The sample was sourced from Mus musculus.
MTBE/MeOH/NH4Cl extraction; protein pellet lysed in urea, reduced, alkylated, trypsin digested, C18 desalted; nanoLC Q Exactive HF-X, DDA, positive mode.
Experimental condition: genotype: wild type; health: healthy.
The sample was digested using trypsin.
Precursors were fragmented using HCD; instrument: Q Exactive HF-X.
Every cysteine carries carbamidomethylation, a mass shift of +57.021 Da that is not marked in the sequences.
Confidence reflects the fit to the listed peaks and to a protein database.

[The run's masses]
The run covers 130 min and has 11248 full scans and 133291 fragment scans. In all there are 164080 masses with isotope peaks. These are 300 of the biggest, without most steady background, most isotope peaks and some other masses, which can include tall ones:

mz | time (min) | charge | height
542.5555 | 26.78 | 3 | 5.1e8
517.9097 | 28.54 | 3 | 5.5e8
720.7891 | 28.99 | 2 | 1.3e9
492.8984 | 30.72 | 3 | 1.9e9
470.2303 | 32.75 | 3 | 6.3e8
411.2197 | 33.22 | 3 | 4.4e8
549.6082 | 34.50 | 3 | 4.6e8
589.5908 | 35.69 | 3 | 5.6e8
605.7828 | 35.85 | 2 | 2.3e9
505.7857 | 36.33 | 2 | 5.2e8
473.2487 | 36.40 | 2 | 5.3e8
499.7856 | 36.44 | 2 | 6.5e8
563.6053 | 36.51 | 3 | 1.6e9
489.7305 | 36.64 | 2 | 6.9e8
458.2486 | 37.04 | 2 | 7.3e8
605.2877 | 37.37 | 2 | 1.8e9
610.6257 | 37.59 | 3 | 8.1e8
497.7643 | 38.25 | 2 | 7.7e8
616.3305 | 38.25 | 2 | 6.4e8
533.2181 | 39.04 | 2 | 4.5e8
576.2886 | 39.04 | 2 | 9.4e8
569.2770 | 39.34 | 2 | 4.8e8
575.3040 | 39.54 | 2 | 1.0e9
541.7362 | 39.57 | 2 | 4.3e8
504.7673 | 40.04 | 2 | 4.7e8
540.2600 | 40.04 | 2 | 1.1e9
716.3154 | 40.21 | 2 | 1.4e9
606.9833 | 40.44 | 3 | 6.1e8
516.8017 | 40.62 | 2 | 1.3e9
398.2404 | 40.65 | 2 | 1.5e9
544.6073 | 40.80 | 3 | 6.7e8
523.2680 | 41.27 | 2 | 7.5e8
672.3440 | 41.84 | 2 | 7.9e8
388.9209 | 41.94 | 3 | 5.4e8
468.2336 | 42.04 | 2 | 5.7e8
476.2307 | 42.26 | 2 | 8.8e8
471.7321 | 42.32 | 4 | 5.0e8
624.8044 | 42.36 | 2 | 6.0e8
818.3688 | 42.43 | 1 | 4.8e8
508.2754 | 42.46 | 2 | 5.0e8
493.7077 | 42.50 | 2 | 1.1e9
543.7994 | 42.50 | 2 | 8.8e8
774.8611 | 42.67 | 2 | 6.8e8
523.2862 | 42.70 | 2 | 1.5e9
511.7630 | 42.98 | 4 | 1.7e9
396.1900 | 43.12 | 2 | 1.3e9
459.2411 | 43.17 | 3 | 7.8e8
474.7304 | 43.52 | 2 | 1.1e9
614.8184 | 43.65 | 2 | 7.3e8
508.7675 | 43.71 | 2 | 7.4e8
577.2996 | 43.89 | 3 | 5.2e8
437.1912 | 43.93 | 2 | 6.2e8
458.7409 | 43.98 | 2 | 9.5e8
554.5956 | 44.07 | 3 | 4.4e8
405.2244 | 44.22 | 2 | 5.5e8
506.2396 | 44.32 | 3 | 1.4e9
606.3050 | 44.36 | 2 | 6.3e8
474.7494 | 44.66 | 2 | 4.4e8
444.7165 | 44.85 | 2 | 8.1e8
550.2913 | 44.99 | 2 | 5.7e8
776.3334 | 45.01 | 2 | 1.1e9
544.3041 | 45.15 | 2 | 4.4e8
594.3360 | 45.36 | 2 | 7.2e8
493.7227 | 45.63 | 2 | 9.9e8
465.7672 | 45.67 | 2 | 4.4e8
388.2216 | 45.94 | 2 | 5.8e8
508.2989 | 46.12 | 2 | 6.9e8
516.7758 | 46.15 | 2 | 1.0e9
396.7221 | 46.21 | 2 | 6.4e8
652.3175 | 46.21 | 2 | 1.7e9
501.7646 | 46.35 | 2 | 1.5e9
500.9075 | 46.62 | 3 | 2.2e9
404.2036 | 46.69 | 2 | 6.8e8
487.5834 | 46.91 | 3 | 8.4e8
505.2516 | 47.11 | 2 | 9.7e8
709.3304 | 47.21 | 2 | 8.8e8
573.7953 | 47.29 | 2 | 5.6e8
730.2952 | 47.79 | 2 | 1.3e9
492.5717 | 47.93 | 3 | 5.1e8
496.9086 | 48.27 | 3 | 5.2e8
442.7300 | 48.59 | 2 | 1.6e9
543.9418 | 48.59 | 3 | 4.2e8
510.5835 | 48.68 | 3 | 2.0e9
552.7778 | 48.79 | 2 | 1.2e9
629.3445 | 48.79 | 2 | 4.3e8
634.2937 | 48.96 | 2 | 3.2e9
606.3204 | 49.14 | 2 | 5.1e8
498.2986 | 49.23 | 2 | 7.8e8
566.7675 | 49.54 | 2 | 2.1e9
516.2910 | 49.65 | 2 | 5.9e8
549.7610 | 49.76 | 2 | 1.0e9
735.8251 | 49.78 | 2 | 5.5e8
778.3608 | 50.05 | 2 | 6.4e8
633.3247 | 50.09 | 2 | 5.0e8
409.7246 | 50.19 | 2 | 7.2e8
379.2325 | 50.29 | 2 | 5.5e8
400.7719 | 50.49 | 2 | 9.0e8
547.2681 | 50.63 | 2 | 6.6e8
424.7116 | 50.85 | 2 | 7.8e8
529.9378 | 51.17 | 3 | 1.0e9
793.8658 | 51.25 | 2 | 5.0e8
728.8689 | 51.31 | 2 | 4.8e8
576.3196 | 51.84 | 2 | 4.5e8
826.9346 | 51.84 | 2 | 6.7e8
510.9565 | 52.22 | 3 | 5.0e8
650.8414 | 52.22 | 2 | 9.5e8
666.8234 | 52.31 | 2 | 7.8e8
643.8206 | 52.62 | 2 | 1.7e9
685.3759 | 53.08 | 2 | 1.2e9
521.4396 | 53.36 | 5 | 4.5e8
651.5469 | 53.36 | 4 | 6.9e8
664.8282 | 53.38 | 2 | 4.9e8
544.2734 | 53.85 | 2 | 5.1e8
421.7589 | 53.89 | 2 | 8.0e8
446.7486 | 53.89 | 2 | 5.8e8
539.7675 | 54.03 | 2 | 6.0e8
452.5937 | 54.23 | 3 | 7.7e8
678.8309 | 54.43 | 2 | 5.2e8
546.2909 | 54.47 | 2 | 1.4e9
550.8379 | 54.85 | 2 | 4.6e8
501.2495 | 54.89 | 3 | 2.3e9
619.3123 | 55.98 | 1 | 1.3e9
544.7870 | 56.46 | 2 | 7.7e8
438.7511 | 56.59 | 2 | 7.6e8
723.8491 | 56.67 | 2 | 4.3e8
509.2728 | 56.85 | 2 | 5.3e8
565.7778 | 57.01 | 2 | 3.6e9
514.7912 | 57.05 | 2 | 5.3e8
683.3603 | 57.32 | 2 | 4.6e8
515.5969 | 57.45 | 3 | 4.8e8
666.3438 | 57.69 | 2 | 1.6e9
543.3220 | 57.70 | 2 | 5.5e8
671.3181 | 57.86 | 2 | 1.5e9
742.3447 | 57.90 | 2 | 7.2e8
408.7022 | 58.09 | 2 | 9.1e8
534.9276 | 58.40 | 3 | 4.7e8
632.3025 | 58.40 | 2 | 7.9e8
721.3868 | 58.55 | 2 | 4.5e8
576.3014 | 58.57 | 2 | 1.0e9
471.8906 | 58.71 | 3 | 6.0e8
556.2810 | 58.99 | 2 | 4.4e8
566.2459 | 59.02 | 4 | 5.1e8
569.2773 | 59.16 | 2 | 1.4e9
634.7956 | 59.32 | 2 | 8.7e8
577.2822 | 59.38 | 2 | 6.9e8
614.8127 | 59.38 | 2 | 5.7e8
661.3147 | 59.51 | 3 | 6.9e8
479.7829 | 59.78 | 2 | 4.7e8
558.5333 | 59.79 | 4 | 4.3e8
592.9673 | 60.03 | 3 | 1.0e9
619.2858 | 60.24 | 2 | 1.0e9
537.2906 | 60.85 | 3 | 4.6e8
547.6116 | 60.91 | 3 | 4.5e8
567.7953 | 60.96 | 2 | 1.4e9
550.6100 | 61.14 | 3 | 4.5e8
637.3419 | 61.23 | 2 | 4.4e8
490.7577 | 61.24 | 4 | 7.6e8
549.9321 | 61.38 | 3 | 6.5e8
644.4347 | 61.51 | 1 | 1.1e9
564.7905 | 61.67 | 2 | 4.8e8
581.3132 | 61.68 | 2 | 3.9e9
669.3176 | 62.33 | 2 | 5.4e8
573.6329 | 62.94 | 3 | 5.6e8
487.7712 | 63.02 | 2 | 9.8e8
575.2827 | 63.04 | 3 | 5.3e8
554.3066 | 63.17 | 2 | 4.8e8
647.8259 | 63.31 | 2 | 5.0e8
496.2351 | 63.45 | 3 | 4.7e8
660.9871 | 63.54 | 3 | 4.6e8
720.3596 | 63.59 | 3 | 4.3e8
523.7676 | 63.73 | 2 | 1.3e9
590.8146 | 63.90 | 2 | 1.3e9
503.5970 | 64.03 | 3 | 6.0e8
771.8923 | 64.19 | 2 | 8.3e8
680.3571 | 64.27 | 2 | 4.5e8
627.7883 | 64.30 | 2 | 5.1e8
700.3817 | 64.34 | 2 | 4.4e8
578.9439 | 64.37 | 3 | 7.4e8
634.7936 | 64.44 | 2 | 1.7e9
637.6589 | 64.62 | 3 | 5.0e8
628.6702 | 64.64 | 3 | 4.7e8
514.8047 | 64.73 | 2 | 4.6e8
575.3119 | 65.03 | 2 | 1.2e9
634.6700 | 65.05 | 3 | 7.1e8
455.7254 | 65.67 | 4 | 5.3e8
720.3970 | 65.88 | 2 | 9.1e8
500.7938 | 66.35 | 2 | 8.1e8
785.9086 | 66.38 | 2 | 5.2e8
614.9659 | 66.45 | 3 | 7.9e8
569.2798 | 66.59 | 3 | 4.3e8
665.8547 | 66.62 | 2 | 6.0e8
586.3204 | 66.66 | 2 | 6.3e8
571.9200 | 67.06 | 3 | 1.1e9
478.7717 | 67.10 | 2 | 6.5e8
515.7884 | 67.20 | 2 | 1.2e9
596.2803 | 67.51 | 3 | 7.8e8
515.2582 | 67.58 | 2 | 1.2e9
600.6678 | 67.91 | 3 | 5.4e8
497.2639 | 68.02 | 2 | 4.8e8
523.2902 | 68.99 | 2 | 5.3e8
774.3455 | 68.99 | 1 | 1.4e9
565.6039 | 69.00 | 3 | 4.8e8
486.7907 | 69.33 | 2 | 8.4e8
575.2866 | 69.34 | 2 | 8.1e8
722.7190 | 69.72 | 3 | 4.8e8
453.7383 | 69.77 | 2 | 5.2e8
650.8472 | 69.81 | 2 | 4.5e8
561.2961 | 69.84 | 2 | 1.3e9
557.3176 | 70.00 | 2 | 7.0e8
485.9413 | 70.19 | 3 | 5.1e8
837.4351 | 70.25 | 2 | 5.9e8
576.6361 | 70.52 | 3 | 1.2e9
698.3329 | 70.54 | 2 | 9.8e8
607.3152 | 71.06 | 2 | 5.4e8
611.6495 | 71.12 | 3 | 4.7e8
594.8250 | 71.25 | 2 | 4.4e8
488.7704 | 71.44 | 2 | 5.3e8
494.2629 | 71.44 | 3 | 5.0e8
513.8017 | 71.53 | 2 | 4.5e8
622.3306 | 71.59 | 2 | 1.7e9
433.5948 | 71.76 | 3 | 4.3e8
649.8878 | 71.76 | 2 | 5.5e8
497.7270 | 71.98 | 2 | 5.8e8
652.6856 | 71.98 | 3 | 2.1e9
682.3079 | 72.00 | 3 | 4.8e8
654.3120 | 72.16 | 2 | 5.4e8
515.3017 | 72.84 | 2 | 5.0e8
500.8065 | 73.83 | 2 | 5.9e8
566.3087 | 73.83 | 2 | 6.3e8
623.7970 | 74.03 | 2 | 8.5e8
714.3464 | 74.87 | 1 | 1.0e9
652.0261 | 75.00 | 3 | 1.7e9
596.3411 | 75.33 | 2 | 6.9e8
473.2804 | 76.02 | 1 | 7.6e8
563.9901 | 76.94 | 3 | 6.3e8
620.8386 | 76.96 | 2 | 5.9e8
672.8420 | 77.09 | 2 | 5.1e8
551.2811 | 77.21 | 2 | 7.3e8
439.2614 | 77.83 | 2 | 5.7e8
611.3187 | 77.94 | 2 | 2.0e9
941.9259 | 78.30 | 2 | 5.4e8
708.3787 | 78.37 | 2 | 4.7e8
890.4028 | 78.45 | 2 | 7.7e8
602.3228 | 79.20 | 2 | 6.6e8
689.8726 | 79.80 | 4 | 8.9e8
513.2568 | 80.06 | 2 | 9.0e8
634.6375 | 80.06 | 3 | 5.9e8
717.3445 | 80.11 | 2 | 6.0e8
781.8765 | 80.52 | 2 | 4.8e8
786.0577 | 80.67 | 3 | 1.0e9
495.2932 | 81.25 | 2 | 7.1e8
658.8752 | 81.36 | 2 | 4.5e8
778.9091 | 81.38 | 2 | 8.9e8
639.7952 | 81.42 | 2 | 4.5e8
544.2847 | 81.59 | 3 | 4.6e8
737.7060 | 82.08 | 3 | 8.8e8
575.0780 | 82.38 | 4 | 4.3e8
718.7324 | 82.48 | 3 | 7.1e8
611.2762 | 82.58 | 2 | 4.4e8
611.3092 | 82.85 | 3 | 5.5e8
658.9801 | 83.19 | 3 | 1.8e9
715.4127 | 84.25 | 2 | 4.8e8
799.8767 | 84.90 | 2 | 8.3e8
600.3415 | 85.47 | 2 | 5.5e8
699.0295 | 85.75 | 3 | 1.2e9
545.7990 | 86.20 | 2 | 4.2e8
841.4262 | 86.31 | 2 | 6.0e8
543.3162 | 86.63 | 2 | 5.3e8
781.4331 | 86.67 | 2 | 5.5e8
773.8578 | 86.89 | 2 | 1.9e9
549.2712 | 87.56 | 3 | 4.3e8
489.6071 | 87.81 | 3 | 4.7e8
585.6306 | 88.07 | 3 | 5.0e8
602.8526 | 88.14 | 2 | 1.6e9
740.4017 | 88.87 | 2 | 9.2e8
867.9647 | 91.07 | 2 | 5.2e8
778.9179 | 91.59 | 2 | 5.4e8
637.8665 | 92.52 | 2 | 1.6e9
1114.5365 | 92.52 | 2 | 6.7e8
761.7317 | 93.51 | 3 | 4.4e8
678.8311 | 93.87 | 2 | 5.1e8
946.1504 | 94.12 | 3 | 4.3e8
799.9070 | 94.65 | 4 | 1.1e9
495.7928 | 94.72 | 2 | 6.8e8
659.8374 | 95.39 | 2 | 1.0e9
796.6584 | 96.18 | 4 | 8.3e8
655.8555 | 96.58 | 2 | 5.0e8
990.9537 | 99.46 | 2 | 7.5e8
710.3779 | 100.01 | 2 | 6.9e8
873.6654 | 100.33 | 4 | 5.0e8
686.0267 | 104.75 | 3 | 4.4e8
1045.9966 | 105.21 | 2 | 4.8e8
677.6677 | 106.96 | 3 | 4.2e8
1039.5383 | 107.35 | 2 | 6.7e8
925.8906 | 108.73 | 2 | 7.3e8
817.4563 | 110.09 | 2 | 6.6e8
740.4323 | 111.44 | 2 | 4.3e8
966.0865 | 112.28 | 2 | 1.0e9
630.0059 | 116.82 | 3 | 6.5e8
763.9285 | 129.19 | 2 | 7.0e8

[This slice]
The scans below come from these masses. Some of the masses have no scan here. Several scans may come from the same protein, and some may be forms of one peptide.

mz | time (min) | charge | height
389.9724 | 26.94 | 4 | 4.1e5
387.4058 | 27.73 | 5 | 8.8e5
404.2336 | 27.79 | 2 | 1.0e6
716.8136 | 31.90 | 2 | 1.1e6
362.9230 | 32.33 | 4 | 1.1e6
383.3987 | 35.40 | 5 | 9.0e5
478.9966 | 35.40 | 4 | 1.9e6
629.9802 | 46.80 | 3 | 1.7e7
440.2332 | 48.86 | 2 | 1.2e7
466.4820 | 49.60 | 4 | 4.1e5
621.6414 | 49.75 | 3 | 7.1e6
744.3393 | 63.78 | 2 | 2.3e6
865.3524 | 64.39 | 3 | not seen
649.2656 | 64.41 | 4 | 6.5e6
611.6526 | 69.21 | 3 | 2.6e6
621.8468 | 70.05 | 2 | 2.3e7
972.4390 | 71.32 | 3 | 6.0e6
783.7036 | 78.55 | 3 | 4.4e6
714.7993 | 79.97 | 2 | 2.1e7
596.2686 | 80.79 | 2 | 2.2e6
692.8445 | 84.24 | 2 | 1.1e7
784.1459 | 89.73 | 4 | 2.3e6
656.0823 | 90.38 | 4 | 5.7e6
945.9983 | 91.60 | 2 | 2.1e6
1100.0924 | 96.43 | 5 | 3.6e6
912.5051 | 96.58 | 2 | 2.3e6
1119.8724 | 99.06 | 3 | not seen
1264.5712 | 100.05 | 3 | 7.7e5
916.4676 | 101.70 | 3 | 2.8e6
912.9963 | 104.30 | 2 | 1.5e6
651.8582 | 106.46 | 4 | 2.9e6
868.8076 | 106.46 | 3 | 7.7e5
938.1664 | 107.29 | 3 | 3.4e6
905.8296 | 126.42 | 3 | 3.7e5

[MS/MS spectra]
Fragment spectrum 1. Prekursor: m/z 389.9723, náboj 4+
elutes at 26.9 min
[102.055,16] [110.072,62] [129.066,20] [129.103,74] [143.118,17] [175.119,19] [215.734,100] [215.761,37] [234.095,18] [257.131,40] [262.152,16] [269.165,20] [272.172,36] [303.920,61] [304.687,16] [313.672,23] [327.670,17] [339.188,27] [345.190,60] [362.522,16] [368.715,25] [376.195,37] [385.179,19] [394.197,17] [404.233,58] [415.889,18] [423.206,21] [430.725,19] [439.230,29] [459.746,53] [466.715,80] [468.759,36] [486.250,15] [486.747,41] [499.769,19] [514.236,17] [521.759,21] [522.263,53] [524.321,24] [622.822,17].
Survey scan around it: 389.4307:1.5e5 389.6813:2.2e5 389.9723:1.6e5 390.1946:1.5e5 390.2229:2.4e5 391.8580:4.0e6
Hits:
  LKAPGGPEAGAAHKPR	99%
Protein: RIKEN cDNA 2200002D01 gene (2200002D01Rik, Q9D809)
Ion assignments:
  175.119 y1
  272.172 y2
  269.165 y4^2
  304.687 y5^2
  368.715 y7^2
  404.233 y8^2
  468.759 y9^2
  345.190 y10^3
  622.822 y13^2
  439.230 y14^3
  524.321 b6
  459.746 y9-H2O^2
  102.055 E immonium
  110.072 H immonium

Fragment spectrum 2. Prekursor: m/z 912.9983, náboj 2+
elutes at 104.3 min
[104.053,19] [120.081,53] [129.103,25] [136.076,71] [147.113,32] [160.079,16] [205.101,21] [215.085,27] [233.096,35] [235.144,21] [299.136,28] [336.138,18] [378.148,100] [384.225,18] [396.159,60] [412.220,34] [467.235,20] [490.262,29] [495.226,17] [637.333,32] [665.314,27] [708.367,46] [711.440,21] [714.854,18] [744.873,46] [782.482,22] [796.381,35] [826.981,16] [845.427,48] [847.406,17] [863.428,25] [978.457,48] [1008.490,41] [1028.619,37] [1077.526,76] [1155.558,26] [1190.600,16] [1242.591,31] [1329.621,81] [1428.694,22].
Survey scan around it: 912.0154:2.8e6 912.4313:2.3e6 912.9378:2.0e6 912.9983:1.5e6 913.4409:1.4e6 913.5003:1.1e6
Hits:
  N(deam)GNPLNSVFVAPAVTPVK	55%
  NGN(deam)PLNSVFVAPAVTPVK	5%
  NGNPLN(deam)SVFVAPAVTPVK	5%
Positional isomers that this scan does not fully resolve.
Protein: Cyclic GMP-AMP phosphodiesterase SMPDL3A (Smpdl3a, P70158), if the peptide is right
Ion assignments (top candidate):
  147.113 y1
  711.440 y7
  782.482 y8
  1028.619 y10
  826.981 y16^2
  129.103 y1-H2O
  120.081 F immonium

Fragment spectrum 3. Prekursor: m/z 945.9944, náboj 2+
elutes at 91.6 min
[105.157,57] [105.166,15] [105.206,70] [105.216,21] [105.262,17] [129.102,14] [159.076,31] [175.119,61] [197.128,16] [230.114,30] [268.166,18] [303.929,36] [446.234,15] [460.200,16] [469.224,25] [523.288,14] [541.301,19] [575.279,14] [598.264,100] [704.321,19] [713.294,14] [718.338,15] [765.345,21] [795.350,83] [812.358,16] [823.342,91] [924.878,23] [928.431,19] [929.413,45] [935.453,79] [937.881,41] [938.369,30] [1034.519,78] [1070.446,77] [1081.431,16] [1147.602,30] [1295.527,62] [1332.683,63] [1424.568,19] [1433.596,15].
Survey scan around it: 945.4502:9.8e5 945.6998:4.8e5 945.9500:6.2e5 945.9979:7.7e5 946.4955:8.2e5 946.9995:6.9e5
Hits:
  LTASSVGQIVGLCSEEIK	90%
Protein: Coiled-coil domain-containing protein 93 (Ccdc93, Q7TQK5)
Ion assignments:
  765.345 y6
  935.453 y8
  1034.519 y9
  1147.602 y10
  1332.683 y12
  129.102 y1-H2O
  197.128 b2-H2O
  268.166 b3-H2O
  541.301 b6-H2O

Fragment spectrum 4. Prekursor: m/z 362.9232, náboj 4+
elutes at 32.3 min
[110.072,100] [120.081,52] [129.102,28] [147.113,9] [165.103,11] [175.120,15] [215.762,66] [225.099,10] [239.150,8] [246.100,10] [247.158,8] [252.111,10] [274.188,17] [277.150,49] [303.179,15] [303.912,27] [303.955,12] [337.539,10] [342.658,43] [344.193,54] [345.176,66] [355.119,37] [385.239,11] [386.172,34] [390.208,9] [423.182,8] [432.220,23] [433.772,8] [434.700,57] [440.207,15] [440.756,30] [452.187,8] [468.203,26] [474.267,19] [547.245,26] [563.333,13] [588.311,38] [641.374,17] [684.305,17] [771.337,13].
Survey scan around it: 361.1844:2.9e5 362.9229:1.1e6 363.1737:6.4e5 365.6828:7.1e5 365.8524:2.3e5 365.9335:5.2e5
Hits:
  GCHILPSHDEGAR	99%
Protein: Polymeric immunoglobulin receptor (Pigr, O70570)
Ion assignments:
  175.120 y1
  303.179 y3
  432.220 y4
  547.245 y5
  684.305 y6
  342.658 y6^2
  771.337 y7
  386.172 y7^2
  434.700 y8^2
  355.119 b3
  468.203 b4
  440.207 a4
  110.072 H immonium

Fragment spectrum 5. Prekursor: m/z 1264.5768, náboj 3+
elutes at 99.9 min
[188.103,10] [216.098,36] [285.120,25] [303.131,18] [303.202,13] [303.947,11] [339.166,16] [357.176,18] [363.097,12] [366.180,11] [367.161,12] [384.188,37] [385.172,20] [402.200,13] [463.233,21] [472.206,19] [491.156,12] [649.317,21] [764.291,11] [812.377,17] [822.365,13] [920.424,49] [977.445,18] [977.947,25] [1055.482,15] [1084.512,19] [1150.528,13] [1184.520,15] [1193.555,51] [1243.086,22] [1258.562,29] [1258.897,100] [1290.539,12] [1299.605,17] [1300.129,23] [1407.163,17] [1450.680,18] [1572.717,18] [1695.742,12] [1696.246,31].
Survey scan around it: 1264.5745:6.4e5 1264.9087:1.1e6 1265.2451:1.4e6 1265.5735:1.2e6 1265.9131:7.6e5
Hits:
  QSSVSCDQSSQLVSMTLNPVSKEDEGWYWCGVK	99%
Protein: Polymeric immunoglobulin receptor (Pigr, O70570)
Ion assignments:
  303.202 y3
  463.233 y4
  649.317 y5
  812.377 y6
  1055.482 y8
  1184.520 y9
  822.365 y13^2
  920.424 y15^2
  977.445 y16^2
  1084.512 y18^2
  1193.555 y20^2
  1243.086 y21^2
  1407.163 y24^2
  1450.680 y25^2
  1695.742 y29^2
  216.098 b2
  303.131 b3
  402.200 b4
  764.291 b7
  285.120 b3-H2O
  384.188 b4-H2O
  385.172 b4-NH3
  472.206 b5-NH3
  1290.539 b12-NH3
  188.103 a2
  1258.562 parent-H2O^3
  1258.897 parent-NH3^3
  363.097 int SCD
  491.156 int SCDQ
  977.947 y16^2 13C
  1696.246 y29^2 13C

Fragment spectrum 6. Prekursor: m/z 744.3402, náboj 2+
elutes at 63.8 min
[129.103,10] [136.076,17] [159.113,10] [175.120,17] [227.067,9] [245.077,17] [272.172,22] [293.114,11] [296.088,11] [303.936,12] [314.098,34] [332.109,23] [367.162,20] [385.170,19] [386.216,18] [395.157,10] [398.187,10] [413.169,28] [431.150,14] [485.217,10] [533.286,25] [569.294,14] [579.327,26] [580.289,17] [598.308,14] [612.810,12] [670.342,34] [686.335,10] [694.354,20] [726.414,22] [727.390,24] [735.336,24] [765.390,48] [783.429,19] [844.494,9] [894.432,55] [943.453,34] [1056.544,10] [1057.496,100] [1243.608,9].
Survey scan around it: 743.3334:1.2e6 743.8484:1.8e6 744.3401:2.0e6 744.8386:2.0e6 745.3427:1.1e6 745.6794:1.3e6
Hits:
  EDSVYEADLQYR	99%
Protein: Integrin alpha-1 (Itga1, Q3V3R4)
Ion assignments:
  175.120 y1
  579.327 y4
  694.354 y5
  765.390 y6
  894.432 y7
  1057.496 y8
  1243.608 y10
  245.077 b2
  332.109 b3
  227.067 b2-H2O
  314.098 b3-H2O
  413.169 b4-H2O
  735.336 parent-H2O^2
  293.114 int YE
  136.076 Y immonium
Likely interfering peptide: DSNNLCLHFNPR [z=2] - y2 272.172, y3 386.216, b4 431.150, y4 533.286, y5 670.342, y6 783.429, y7 943.453, y8 1056.544

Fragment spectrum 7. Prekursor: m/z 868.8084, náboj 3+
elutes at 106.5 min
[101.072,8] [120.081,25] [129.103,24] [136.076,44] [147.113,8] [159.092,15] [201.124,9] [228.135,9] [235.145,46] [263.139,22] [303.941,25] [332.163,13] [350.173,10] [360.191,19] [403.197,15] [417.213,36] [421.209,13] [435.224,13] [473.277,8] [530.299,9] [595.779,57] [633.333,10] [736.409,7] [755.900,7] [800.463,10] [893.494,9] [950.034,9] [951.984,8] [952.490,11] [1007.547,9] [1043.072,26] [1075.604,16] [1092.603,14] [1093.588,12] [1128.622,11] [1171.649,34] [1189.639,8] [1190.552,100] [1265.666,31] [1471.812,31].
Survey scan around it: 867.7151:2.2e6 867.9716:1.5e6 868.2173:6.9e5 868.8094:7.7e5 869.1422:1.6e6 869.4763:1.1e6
Hits:
  VYSAVADLWKPWLGEEAISTLKK	99%
Protein: Cyclic GMP-AMP phosphodiesterase SMPDL3A (Smpdl3a, P70158)
Ion assignments:
  147.113 y1
  1075.604 y10
  1471.812 y13
  736.409 y13^2
  800.463 y14^2
  893.494 y15^2
  950.034 y16^2
  1007.547 y17^2
  1043.072 y18^2
  1092.603 y19^2
  1171.649 y21^2
  263.139 b2
  350.173 b3
  421.209 b4
  129.103 y1-H2O
  332.163 b3-H2O
  403.197 b4-H2O
  235.145 a2
  201.124 int IS
  136.076 Y immonium
  159.092 W immonium

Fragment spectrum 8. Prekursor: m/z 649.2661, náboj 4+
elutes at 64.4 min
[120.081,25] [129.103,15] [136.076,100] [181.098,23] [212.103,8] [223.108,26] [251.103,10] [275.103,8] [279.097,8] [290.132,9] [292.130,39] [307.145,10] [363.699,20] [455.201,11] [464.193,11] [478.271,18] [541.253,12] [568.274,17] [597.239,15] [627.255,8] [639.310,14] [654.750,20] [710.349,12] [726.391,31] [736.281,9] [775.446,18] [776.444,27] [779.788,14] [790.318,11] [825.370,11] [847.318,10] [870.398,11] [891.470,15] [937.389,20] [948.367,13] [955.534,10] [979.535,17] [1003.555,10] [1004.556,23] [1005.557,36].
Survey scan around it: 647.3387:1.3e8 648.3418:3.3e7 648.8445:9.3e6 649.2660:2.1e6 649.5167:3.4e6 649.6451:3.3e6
Hits:
  YYHYYFVSYDSSATCDQHCK	99%
Protein: Cyclic GMP-AMP phosphodiesterase SMPDL3A (Smpdl3a, P70158)
Ion assignments:
  307.145 y2
  847.318 y6
  948.367 y7
  597.239 y10^2
  654.750 y11^2
  736.281 y12^2
  464.193 b3
  627.255 b4
  790.318 b5
  937.389 b6
  129.103 y1-H2O
  120.081 F immonium
  136.076 Y immonium

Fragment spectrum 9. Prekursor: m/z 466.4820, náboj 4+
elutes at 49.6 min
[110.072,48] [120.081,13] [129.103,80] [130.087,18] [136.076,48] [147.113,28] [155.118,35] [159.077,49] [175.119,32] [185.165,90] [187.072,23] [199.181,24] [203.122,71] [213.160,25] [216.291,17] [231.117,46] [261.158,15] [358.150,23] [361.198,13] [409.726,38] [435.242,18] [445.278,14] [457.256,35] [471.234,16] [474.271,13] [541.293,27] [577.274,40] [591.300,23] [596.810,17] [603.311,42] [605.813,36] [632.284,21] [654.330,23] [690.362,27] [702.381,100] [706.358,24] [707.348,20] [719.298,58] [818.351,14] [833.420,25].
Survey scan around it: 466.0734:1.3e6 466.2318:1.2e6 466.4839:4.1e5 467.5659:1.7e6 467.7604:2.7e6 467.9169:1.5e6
Hits:
  KVMVIVTDGESHDNYR	45%
  EGFFGNPLAPNPADKCK with an M+1 precursor	10%
More than one peptide fits the precursor and some of the fragments.
Protein: Integrin alpha-1 (Itga1, Q3V3R4), if the peptide is right
Ion assignments (top candidate):
  175.119 y1
  706.358 b13^2
  471.234 b13^3
  435.242 b8-NH3^2
  110.072 H immonium
  136.076 Y immonium

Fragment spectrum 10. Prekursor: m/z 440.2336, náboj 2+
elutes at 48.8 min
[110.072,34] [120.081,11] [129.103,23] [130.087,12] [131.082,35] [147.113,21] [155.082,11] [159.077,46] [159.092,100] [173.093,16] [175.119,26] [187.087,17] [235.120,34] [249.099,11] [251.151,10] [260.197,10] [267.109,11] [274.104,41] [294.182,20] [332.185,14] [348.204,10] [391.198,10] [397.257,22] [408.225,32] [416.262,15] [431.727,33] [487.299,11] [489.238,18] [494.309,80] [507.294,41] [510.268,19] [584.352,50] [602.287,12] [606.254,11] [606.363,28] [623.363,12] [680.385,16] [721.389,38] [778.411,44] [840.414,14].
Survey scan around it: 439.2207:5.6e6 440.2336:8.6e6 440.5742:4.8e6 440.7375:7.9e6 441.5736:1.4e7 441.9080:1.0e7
Hits:
  TGDVVNFK	99%
Protein: Integrin alpha-1 (Itga1, Q3V3R4)
Ion assignments:
  147.113 y1
  294.182 y2
  408.225 y3
  507.294 y4
  606.363 y5
  721.389 y6
  778.411 y7
  159.077 b2
  274.104 b3
  129.103 y1-H2O
  130.087 y1-NH3
  391.198 y3-NH3
  131.082 a2
  120.081 F immonium

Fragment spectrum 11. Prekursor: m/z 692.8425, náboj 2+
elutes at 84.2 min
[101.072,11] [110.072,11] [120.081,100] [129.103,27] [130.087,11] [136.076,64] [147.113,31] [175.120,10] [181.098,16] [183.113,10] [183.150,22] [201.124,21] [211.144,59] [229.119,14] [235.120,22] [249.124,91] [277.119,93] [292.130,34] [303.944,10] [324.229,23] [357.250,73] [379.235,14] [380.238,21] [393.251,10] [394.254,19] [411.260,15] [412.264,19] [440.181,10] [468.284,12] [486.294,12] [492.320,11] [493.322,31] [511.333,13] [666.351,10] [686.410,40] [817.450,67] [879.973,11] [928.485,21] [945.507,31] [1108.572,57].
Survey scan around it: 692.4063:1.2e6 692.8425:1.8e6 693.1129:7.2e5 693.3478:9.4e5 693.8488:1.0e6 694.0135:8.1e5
Hits:
  FEYQMSLEPIK	99%
Protein: Integrin alpha-1 (Itga1, Q3V3R4)
Ion assignments:
  147.113 y1
  357.250 y3
  486.294 y4
  686.410 y6
  817.450 y7
  945.507 y8
  1108.572 y9
  277.119 b2
  440.181 b3
  129.103 y1-H2O
  130.087 y1-NH3
  468.284 y4-H2O
  928.485 y8-NH3
  249.124 a2
  183.113 int SL-H2O
  183.150 int PI-CO
  201.124 int SL
  211.144 int PI
  292.130 int YQ
  101.072 Q immonium
  120.081 F immonium
  136.076 Y immonium

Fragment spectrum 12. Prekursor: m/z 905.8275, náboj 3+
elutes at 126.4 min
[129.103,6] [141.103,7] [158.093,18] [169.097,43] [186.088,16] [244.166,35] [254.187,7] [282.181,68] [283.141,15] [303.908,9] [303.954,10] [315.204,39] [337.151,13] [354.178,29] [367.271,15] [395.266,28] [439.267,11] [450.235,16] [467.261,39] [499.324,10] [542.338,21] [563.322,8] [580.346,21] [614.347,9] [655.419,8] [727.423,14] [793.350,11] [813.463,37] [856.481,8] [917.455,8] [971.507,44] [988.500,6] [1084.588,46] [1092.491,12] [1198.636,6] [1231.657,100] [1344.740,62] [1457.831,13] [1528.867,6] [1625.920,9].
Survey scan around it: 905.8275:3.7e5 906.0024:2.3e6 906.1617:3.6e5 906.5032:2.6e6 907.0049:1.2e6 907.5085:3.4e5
Hits:
  LTKFPEIVAPLLTSIDAISLECER	60%
Protein: Mevalonate kinase (Mvk, Q9R008), if the peptide is right
Ion assignments:
  793.350 y6
  1092.491 y9
  158.093 y1-NH3

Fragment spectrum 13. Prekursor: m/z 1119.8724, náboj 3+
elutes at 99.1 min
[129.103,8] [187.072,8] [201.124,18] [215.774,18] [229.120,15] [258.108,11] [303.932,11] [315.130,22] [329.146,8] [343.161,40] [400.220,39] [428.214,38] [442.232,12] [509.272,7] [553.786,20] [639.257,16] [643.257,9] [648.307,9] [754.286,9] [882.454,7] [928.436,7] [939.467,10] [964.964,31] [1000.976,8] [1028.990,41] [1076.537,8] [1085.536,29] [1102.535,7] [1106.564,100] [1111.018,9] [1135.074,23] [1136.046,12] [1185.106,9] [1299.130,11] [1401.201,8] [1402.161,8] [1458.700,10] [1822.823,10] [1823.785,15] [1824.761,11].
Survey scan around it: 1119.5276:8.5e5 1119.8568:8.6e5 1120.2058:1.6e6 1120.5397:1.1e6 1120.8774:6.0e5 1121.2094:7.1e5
Hits:
  DLNVDGFNDVVIGAPLEDDHAGAVYIYHGSGK	90%
Protein: Integrin alpha-1 (Itga1, Q3V3R4)
Ion assignments:
  648.307 y6
  964.964 y18^2
  1028.990 y20^2
  1085.536 y21^2
  1135.074 y22^2
  1401.201 y27^2
  1458.700 y28^2
  229.120 b2
  343.161 b3
  442.232 b4
  1299.130 b25^2
  129.103 y1-H2O
  201.124 a2
  329.146 int NVD
  428.214 int NDVV

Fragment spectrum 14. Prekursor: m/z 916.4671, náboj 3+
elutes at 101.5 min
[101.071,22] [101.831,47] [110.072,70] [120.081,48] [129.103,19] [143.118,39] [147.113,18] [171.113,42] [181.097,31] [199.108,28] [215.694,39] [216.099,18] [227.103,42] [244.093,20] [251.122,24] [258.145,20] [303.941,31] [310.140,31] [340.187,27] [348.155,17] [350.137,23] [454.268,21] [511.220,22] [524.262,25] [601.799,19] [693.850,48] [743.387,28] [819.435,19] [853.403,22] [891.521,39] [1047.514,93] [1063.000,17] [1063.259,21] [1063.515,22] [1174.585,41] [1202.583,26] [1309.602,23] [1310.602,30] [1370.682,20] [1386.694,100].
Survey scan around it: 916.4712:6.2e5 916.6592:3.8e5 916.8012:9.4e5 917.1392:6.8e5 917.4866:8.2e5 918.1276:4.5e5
Hits:
  GLSFDVSLEVSQVPELPSDTHVYTK	90%
Protein: Polymeric immunoglobulin receptor (Pigr, O70570)
Ion assignments:
  147.113 y1
  1047.514 y9
  524.262 y9^2
  1386.694 y12
  693.850 y12^2
  743.387 y13^2
  171.113 b2
  258.145 b3
  819.435 b8
  129.103 y1-H2O
  143.118 a2
  199.108 int PE-CO
  216.099 int SQ
  227.103 int PE
  340.187 int PEL
  350.137 int SFD
  101.071 Q immonium
  110.072 H immonium
  120.081 F immonium

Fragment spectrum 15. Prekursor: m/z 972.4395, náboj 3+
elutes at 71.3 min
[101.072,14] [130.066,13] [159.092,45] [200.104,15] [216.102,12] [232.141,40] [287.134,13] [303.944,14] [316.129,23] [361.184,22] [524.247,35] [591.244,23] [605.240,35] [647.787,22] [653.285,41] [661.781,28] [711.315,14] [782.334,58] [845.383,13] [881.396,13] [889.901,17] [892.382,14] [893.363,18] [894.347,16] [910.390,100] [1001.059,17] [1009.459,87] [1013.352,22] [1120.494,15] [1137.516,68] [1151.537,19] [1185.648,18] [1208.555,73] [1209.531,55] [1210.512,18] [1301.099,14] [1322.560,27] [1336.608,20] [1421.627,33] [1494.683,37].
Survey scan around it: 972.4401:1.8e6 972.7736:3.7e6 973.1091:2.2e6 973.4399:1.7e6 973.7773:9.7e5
Hits:
  WEGDGNGHCPVLVGTQAQVQEEYEGR	99%
Protein: Polymeric immunoglobulin receptor (Pigr, O70570)
Ion assignments:
  232.141 y2
  361.184 y3
  524.247 y4
  653.285 y5
  782.334 y6
  910.390 y7
  1009.459 y8
  1137.516 y9
  1208.555 y10
  1336.608 y11
  1494.683 y13
  316.129 b2
  1013.352 b9
  605.240 b11^2
  1322.560 b12
  661.781 b12^2
  1421.627 b13
  711.315 b13^2
  889.901 b17^2
  892.382 y7-H2O
  893.363 y7-NH3
  1120.494 y9-NH3
  845.383 b16-H2O^2
  200.104 int QA
  287.134 int GTQ
  101.072 Q immonium
  159.092 W immonium

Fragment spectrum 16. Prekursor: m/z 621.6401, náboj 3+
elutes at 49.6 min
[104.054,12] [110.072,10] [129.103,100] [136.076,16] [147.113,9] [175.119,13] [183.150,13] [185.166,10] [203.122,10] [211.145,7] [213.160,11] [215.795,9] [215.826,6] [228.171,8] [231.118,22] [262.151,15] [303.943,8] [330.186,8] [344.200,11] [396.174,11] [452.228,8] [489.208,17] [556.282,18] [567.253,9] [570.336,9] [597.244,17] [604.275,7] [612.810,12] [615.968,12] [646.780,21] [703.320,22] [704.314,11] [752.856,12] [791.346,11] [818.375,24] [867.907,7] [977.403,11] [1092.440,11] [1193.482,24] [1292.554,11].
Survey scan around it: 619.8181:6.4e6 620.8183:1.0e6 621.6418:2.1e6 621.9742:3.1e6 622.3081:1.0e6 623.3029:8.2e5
Hits:
  KVMVIVTDGESHDNYR	99%
Protein: Integrin alpha-1 (Itga1, Q3V3R4)
Ion assignments:
  175.119 y1
  452.228 y3
  567.253 y4
  704.314 y5
  791.346 y6
  396.174 y6^2
  977.403 y8
  489.208 y8^2
  1092.440 y9
  1193.482 y10
  597.244 y10^2
  1292.554 y11
  646.780 y11^2
  703.320 y12^2
  752.856 y13^2
  818.375 y14^2
  867.907 y15^2
  228.171 b2
  211.145 b2-NH3
  615.968 parent-NH3^3
  185.166 int VI-CO
  203.122 int VM-CO
  213.160 int VI
  231.118 int VM
  330.186 int VMV
  344.200 int MVI
  104.054 M immonium
  110.072 H immonium
  136.076 Y immonium

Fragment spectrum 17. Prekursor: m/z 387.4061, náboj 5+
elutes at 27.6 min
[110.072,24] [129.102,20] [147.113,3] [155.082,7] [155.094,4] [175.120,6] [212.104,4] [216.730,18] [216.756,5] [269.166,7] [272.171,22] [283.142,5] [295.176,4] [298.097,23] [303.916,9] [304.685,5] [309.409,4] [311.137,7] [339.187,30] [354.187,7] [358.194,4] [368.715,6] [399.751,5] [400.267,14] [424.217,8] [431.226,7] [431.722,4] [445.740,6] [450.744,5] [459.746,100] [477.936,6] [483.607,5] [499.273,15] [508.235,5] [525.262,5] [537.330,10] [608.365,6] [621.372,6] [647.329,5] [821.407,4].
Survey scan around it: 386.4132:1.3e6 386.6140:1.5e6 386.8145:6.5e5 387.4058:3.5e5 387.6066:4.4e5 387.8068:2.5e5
Against scan 1, this peptide measures about 376.13 Da heavier. Shared peaks include scan 1's y1, y2, y4^2, y5^2 and y7^2.
Hits:
  HCPLKAPGGPE(-h2o)AGAAHKPR	85%
Protein: RIKEN cDNA 2200002D01 gene (2200002D01Rik, Q9D809)
Ion assignments:
  175.120 y1
  272.171 y2
  400.267 y3
  537.330 y4
  269.166 y4^2
  608.365 y5
  304.685 y5^2
  368.715 y7^2
  459.746 y9^2
  339.187 y10^3
  358.194 y11^3
  298.097 b2
  508.235 b4
  354.187 b6^2
  431.226 b8^2
  450.744 y9-H2O^2
  499.273 y10-H2O^2
  155.082 int PG
  212.104 int PGG
  283.142 int APGG
  311.137 int E(-h2o)AGA
  110.072 H immonium

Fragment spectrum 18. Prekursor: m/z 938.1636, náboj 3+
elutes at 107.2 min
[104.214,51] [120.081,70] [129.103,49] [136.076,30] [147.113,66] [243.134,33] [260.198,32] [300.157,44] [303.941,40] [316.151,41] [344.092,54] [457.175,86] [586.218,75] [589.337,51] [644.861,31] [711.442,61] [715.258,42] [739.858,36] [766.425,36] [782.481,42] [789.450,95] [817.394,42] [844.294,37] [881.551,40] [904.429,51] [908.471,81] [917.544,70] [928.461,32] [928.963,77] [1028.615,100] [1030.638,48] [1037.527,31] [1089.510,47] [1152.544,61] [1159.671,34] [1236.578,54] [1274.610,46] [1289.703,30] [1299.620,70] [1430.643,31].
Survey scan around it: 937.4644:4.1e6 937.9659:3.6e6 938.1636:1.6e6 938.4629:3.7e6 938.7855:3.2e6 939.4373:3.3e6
Hits:
  DSLMVLSDKNGNPLNSVFVAPAVTPVK	90%
Protein: Cyclic GMP-AMP phosphodiesterase SMPDL3A (Smpdl3a, P70158)
Ion assignments:
  147.113 y1
  711.442 y7
  782.481 y8
  881.551 y9
  1028.615 y10
  316.151 b3
  1274.610 b12
  129.103 y1-H2O
  120.081 F immonium

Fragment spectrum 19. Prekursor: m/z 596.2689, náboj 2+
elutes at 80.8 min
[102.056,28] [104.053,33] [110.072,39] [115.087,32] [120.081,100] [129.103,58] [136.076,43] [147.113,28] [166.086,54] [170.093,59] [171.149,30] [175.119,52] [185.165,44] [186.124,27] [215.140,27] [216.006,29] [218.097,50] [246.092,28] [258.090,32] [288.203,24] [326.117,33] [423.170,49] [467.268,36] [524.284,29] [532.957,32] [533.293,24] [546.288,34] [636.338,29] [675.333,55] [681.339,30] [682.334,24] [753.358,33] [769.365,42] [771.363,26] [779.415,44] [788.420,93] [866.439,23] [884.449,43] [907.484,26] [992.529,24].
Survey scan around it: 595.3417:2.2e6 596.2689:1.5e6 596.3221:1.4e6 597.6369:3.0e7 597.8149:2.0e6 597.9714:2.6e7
Hits:
  NMSVHLSPCF	99%
Protein: Small ribosomal subunit protein uS17 (Rps11, P62281)
Ion assignments:
  166.086 y1
  326.117 y2
  423.170 y3
  246.092 b2
  682.334 b6
  769.365 b7
  218.097 a2
  104.053 M immonium
  110.072 H immonium
  120.081 F immonium

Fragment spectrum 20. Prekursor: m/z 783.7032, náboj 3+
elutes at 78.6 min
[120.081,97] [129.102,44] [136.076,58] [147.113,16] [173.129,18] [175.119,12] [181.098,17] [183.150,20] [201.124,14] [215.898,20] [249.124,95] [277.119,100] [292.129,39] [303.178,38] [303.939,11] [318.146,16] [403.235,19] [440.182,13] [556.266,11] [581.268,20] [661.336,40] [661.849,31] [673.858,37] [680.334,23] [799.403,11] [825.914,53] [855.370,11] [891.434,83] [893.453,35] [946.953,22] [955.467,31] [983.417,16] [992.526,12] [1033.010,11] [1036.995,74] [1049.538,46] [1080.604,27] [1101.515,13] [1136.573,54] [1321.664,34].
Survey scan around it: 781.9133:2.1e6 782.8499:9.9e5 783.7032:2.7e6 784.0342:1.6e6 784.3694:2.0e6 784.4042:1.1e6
Against scan 11, this peptide measures about 964.42 Da heavier. The peaks in common include that scan's b2, b3 and y1. Moved by the same mass: scan 11's y3 to 1321.664 (y11 here).
Hits:
  FEYQMSLEPIKQTCCSSLK	99%
Protein: Integrin alpha-1 (Itga1, Q3V3R4)
Ion assignments:
  147.113 y1
  855.370 y7
  556.266 y9^2
  1321.664 y11
  661.336 y11^2
  825.914 y14^2
  891.434 y15^2
  955.467 y16^2
  1036.995 y17^2
  1101.515 y18^2
  277.119 b2
  440.182 b3
  129.102 y1-H2O
  946.953 y16-NH3^2
  249.124 a2
  173.129 int SL-CO
  201.124 int SL
  292.129 int YQ
  120.081 F immonium
  136.076 Y immonium
Likely interfering peptide: YGPLSGVNVVYDQR [z=2] - y1 175.119, y2 303.178, b3 318.146, y4 581.268, y5 680.334, y7 893.453, y9 1049.538, y10 1136.573

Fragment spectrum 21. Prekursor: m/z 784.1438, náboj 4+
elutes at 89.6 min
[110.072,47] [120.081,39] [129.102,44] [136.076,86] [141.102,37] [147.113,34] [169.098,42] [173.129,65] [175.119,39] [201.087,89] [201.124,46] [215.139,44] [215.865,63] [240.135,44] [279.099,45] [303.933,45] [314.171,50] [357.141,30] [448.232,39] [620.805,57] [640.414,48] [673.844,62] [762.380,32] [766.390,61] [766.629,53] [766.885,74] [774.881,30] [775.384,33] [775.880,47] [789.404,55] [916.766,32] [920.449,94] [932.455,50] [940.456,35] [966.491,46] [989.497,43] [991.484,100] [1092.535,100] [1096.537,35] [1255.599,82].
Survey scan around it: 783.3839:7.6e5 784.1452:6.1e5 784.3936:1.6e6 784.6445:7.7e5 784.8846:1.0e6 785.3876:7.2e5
Hits:
  APAVGQFWHVTDLHLDPTYHITDDRTK	60%
Protein: Cyclic GMP-AMP phosphodiesterase SMPDL3A (Smpdl3a, P70158), if the peptide is right
Ion assignments:
  147.113 y1
  673.844 y11^2
  932.455 y23^3
  766.390 y26^4
  169.098 b2
  240.135 b3
  129.102 y1-H2O
  141.102 a2
  110.072 H immonium
  120.081 F immonium
  136.076 Y immonium

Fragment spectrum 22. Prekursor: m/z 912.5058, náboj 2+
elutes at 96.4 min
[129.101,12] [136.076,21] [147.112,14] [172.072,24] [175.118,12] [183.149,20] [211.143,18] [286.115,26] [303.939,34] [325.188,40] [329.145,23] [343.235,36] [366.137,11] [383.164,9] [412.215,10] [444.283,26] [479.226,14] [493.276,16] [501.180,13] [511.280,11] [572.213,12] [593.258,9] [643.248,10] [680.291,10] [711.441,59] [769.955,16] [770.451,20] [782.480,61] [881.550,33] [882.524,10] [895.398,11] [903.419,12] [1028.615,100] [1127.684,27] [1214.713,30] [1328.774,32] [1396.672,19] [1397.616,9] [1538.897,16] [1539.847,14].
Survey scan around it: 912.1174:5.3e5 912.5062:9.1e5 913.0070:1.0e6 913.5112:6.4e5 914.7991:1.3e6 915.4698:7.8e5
Relative to scan 18, the neutral mass is about 988.47 Da lighter. Recurring here: scan 18's y1, y7, y8, y9 and y10.
Hits:
  NGNPLNSVFVAPAVTPVK	99%
Protein: Cyclic GMP-AMP phosphodiesterase SMPDL3A (Smpdl3a, P70158)
Ion assignments:
  147.112 y1
  343.235 y3
  444.283 y4
  711.441 y7
  782.480 y8
  881.550 y9
  1028.615 y10
  1127.684 y11
  1214.713 y12
  1538.897 y15
  769.955 y15^2
  172.072 b2
  286.115 b3
  383.164 b4
  129.101 y1-H2O
  366.137 b4-NH3
  479.226 b5-NH3
  183.149 int PL-CO
  211.143 int PL
  325.188 int NPL
  770.451 y15^2 13C

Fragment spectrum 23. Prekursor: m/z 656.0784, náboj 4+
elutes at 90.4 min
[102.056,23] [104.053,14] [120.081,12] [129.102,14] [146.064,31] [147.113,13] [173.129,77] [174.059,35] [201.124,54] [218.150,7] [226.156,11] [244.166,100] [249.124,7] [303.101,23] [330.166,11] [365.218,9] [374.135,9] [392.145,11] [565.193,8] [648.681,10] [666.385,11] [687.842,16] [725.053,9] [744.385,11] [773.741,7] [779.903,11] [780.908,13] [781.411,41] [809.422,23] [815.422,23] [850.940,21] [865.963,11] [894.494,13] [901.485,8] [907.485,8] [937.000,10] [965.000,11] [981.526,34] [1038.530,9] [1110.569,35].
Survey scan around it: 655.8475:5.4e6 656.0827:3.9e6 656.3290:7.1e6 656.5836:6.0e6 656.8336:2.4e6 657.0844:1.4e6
Hits:
  (ac)-MEFDLAAALGPGSKKPEGAGHVGDPK	90%
Protein: RIKEN cDNA 2200002D01 gene (2200002D01Rik, Q9D809)
Ion assignments:
  147.113 y1
  244.166 y2
  780.908 y16^2
  809.422 y17^2
  865.963 y18^2
  901.485 y19^2
  937.000 y20^2
  648.681 y21^3
  773.741 y24^3
  174.059 b1
  303.101 b2
  565.193 b4
  779.903 b15^2
  129.102 y1-H2O
  226.156 y2-H2O
  146.064 a1
  374.135 int EFD-H2O
  392.145 int EFD
  102.056 E immonium
  104.053 M immonium
  120.081 F immonium
Likely interfering peptide: SLESLDTSLFAK [z=2] - b2 201.124, y2 218.150, b3 330.166, y3 365.218, y6 666.385, y7 781.411, y8 894.494, y9 981.526, y10 1110.569

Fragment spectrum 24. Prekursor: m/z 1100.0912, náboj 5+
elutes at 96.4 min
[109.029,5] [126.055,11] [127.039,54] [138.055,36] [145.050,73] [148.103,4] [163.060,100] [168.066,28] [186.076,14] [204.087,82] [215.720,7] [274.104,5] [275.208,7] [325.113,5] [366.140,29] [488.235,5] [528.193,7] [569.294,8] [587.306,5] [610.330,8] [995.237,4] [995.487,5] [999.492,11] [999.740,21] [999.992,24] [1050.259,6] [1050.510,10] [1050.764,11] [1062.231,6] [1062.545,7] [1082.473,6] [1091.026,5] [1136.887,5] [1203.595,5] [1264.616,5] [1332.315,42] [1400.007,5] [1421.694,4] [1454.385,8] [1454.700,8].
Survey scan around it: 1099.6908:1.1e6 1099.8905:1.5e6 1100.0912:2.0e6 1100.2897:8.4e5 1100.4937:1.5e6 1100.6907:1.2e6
Hits: unknown

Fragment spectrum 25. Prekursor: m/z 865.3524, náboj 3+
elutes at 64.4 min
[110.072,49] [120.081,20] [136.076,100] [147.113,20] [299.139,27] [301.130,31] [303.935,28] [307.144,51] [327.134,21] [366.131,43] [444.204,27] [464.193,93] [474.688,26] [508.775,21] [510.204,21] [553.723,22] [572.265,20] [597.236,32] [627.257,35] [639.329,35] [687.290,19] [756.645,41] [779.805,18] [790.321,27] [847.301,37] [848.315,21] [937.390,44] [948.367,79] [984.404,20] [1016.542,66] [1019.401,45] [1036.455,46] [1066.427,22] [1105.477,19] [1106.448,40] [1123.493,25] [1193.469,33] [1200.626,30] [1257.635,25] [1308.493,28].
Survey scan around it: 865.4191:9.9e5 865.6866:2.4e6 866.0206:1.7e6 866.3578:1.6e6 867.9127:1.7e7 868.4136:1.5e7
The same neutral mass as scan 8, in a different charge state and at about the same time. Shared peaks include that scan's b3, b4, b5, b6, y2, y7 and y10^2.
Hits:
  YYHYYFVSYDSSATCDQHCK	99%
Protein: Cyclic GMP-AMP phosphodiesterase SMPDL3A (Smpdl3a, P70158)
Ion assignments:
  147.113 y1
  307.144 y2
  444.204 y3
  572.265 y4
  687.290 y5
  948.367 y7
  474.688 y7^2
  1019.401 y8
  510.204 y8^2
  1106.448 y9
  553.723 y9^2
  1193.469 y10
  597.236 y10^2
  1308.493 y11
  779.805 y13^2
  984.404 y16^2
  756.645 y18^3
  327.134 b2
  464.193 b3
  627.257 b4
  790.321 b5
  937.390 b6
  1036.455 b7
  1123.493 b8
  1105.477 b8-H2O
  299.139 a2
  301.130 int YH
  366.131 int SYD
  110.072 H immonium
  120.081 F immonium
  136.076 Y immonium

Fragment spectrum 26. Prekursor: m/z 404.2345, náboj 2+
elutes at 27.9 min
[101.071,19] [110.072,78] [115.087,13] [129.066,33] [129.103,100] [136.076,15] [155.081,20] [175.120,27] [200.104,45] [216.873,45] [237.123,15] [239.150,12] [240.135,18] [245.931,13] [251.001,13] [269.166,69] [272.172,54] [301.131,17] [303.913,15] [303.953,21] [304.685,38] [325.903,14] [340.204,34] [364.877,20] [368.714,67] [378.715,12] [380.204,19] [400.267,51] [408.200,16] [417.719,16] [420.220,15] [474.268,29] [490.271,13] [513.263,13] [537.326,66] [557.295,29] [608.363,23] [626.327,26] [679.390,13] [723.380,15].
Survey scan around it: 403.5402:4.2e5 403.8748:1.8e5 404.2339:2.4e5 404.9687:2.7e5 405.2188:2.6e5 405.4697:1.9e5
Compared with scan 1, this peptide measures about 749.41 Da lighter. Recurring here: that scan's y1, y2, y4^2, y5^2 and y7^2.
Hits:
  AGAAHKPR	99%
Protein: RIKEN cDNA 2200002D01 gene (2200002D01Rik, Q9D809)
Ion assignments:
  175.120 y1
  272.172 y2
  400.267 y3
  537.326 y4
  269.166 y4^2
  608.363 y5
  304.685 y5^2
  340.204 y6^2
  368.714 y7^2
  129.066 b2
  200.104 b3
  408.200 b5
  101.071 a2
  380.204 a5
  110.072 H immonium

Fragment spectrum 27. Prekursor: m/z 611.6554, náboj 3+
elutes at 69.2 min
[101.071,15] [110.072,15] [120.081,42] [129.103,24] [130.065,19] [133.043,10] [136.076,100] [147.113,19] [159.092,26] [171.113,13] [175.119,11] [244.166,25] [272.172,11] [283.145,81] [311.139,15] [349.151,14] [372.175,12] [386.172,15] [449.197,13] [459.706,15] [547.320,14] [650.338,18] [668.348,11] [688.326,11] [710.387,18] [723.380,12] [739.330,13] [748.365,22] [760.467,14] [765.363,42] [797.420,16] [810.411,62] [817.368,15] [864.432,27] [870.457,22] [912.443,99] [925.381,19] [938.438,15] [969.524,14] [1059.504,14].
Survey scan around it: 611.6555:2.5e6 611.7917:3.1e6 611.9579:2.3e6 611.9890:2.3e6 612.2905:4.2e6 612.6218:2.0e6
Hits:
  AKVALEEEVVDSSISEK	90%
Protein: Polymeric immunoglobulin receptor (Pigr, O70570)
Ion assignments:
  147.113 y1
  650.338 y6
  765.363 y7
  864.432 y8
  870.457 b8
  969.524 b9
  129.103 y1-H2O

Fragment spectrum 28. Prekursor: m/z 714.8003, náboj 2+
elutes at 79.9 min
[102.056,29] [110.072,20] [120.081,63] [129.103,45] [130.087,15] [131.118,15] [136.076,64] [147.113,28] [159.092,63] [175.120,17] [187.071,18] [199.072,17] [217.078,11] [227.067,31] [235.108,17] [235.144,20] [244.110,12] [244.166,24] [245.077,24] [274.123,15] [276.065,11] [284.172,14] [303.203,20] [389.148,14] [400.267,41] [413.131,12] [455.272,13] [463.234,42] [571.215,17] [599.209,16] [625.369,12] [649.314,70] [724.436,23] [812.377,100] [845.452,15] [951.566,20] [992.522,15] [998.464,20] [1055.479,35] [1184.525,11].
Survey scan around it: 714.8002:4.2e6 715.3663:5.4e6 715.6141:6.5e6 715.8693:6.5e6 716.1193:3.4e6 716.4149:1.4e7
Relative to scan 5, the neutral mass is about 2363.12 Da lighter. Recurring here: scan 5's y3, y4, y5, y6, y8 and y9.
Hits:
  EDEGWYWCGVK	99%
Protein: Polymeric immunoglobulin receptor (Pigr, O70570)
Ion assignments:
  147.113 y1
  303.203 y3
  463.234 y4
  649.314 y5
  812.377 y6
  998.464 y7
  1055.479 y8
  1184.525 y9
  245.077 b2
  129.103 y1-H2O
  130.087 y1-NH3
  227.067 b2-H2O
  413.131 b4-H2O
  599.209 b5-H2O
  102.056 a1
  187.071 int EG
  244.110 int GW
  136.076 Y immonium
  159.092 W immonium

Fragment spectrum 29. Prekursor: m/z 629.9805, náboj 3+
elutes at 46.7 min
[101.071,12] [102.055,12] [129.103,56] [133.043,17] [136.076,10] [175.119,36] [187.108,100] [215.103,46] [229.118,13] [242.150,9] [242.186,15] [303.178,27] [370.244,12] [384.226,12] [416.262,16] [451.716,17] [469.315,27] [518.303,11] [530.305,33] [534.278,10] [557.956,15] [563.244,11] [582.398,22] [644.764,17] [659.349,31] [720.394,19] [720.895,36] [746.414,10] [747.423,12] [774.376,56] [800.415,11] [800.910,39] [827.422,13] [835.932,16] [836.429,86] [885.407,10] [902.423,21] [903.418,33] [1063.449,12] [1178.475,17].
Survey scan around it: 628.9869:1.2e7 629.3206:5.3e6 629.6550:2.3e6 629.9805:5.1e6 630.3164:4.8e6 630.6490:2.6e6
Hits:
  LKQVIQDCEDENIQR	99%
Protein: Integrin alpha-1 (Itga1, Q3V3R4)
Ion assignments:
  175.119 y1
  303.178 y2
  416.262 y3
  530.305 y4
  659.349 y5
  774.376 y6
  903.418 y7
  1063.449 y8
  1178.475 y9
  242.186 b2
  370.244 b3
  469.315 b4
  582.398 b5
  885.407 y7-H2O
  644.764 y10-H2O^2
  101.071 Q immonium
  102.055 E immonium
  133.043 C(cam) immonium

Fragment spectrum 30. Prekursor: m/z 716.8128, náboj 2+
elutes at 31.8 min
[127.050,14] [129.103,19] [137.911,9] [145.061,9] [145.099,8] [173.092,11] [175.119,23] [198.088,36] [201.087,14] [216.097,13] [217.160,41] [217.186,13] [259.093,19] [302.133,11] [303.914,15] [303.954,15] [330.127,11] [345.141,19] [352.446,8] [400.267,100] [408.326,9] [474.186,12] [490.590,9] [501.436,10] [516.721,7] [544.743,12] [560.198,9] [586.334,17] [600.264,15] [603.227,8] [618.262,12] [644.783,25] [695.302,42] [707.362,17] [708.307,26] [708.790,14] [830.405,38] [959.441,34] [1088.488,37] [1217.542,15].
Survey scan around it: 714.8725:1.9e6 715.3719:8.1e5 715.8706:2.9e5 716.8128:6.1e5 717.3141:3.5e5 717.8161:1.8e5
Hits:
  QSEESPADDGELR	90%
Protein: Transcriptional regulator ATRX (Atrx, Q61687)
Ion assignments:
  175.119 y1
  959.441 y9
  1088.488 y10
  544.743 y10^2
  1217.542 y11
  216.097 b2
  345.141 b3
  474.186 b4
  600.264 y11-H2O^2
  198.088 b2-H2O
  708.307 parent-NH3^2

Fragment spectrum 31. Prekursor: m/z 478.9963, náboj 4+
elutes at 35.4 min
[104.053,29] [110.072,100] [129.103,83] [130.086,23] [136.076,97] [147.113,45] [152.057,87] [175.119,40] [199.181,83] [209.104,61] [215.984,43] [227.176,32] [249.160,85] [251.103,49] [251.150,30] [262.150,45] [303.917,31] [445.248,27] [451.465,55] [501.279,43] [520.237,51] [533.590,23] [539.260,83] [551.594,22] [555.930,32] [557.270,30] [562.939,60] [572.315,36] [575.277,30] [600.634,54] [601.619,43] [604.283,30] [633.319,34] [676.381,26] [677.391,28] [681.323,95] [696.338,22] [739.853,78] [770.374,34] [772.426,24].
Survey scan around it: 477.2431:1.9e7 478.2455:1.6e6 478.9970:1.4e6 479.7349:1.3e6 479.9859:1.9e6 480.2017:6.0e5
Hits:
  ILAHSIEHNQHIEESR	99%
Protein: Protein Smaug homolog 1 (Samd4a, Q8CBY1)
Ion assignments:
  175.119 y1
  262.150 y2
  520.237 y4
  633.319 y5
  770.374 y6
  575.277 y9^2
  696.338 y11^2
  739.853 y12^2
  539.260 y13^3
  562.939 y14^3
  600.634 y15^3
  227.176 b2
  199.181 a2
  110.072 H immonium

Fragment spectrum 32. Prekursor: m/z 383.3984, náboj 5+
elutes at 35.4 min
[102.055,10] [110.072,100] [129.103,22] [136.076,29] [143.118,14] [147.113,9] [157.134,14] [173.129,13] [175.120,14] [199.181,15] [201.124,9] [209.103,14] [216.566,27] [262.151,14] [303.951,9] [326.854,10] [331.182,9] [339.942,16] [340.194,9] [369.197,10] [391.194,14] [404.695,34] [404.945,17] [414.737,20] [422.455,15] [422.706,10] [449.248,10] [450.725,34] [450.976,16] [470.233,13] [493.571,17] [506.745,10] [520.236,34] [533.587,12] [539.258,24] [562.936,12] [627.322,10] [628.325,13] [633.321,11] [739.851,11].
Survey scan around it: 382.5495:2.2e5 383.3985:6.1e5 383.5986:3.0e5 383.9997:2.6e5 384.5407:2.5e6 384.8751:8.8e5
Same neutral mass as scan 31, in a different charge state and at about the same time. Recurring here: scan 31's y1, y2, y4, y5, y12^2, y13^3 and y14^3.
Hits:
  ILAHSIEHNQHIEESR	99%
Protein: Protein Smaug homolog 1 (Samd4a, Q8CBY1)
Ion assignments:
  175.120 y1
  262.151 y2
  391.194 y3
  520.236 y4
  633.321 y5
  506.745 y8^2
  739.851 y12^2
  493.571 y12^3
  539.258 y13^3
  562.936 y14^3
  199.181 a2
  102.055 E immonium
  110.072 H immonium

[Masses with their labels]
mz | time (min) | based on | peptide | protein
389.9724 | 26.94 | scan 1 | LKAPGGPEAGAAHKPR | RIKEN cDNA 2200002D01 gene (Q9D809)
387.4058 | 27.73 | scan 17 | HCPLKAPGGPE(-h2o)AGAAHKPR | RIKEN cDNA 2200002D01 gene (Q9D809)
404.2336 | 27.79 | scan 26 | AGAAHKPR | RIKEN cDNA 2200002D01 gene (Q9D809)
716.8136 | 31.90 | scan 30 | QSEESPADDGELR | Atrx
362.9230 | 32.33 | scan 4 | GCHILPSHDEGAR | Pigr
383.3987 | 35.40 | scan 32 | ILAHSIEHNQHIEESR | Samd4a
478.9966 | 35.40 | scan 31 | ILAHSIEHNQHIEESR | Samd4a
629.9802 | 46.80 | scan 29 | LKQVIQDCEDENIQR | Itga1
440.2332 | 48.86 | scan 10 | TGDVVNFK | Itga1
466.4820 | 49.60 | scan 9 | KVMVIVTDGESHDNYR (only a guess) | Itga1, if the peptide is right
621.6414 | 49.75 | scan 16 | KVMVIVTDGESHDNYR | Itga1
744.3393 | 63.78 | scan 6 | EDSVYEADLQYR | Itga1
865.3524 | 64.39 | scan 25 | YYHYYFVSYDSSATCDQHCK | Smpdl3a
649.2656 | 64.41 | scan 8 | YYHYYFVSYDSSATCDQHCK | Smpdl3a
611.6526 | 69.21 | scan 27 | AKVALEEEVVDSSISEK | Pigr
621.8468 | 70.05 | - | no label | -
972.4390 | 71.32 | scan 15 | WEGDGNGHCPVLVGTQAQVQEEYEGR | Pigr
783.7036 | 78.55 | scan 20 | FEYQMSLEPIKQTCCSSLK | Itga1
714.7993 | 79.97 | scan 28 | EDEGWYWCGVK | Pigr
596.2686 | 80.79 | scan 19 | NMSVHLSPCF | Rps11
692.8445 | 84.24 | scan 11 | FEYQMSLEPIK | Itga1
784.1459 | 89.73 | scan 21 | APAVGQFWHVTDLHLDPTYHITDDRTK (uncertain) | Smpdl3a, if the peptide is right
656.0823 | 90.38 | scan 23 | (ac)-MEFDLAAALGPGSKKPEGAGHVGDPK | RIKEN cDNA 2200002D01 gene (Q9D809)
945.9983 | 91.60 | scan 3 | LTASSVGQIVGLCSEEIK | Ccdc93
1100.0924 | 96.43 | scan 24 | no label | -
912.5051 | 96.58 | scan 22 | NGNPLNSVFVAPAVTPVK | Smpdl3a
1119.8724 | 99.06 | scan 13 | DLNVDGFNDVVIGAPLEDDHAGAVYIYHGSGK | Itga1
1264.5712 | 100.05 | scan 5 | QSSVSCDQSSQLVSMTLNPVSKEDEGWYWCGVK | Pigr
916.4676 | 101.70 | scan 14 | GLSFDVSLEVSQVPELPSDTHVYTK | Pigr
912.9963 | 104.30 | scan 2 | N(deam)GNPLNSVFVAPAVTPVK (uncertain) | Smpdl3a, if the peptide is right
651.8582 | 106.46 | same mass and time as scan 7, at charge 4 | VYSAVADLWKPWLGEEAISTLKK | Smpdl3a
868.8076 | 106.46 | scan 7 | VYSAVADLWKPWLGEEAISTLKK | Smpdl3a
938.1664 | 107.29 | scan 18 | DSLMVLSDKNGNPLNSVFVAPAVTPVK | Smpdl3a
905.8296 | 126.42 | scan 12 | LTKFPEIVAPLLTSIDAISLECER (uncertain) | Mvk, if the peptide is right

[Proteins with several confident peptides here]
- Scans 1, 17, 23 and 26: 4 peptides of RIKEN cDNA 2200002D01 gene (2200002D01Rik, Q9D809). These scans cover residues 1-45 of its 114 residues.
- Scans 4, 5, 14, 15, 27 and 28: 6 peptides of Polymeric immunoglobulin receptor (Pigr, O70570). These scans cover residues 118-142, 386-411, 504-549 and 583-599 of its 771 residues.
- Scans 6, 10, 11, 13, 16, 20 and 29: 7 peptides of Integrin alpha-1 (Itga1, Q3V3R4). These scans cover residues 274-304, 535-553, 579-610, 711-722 and 894-901 of its 1179 residues. Scan 9 may belong here too.
- Scans 7, 8, 18, 22 and 25: 4 peptides of Cyclic GMP-AMP phosphodiesterase SMPDL3A (Smpdl3a, P70158). These scans cover residues 164-186, 294-320 and 403-422 of its 445 residues. Scans 2 and 21 may belong here too.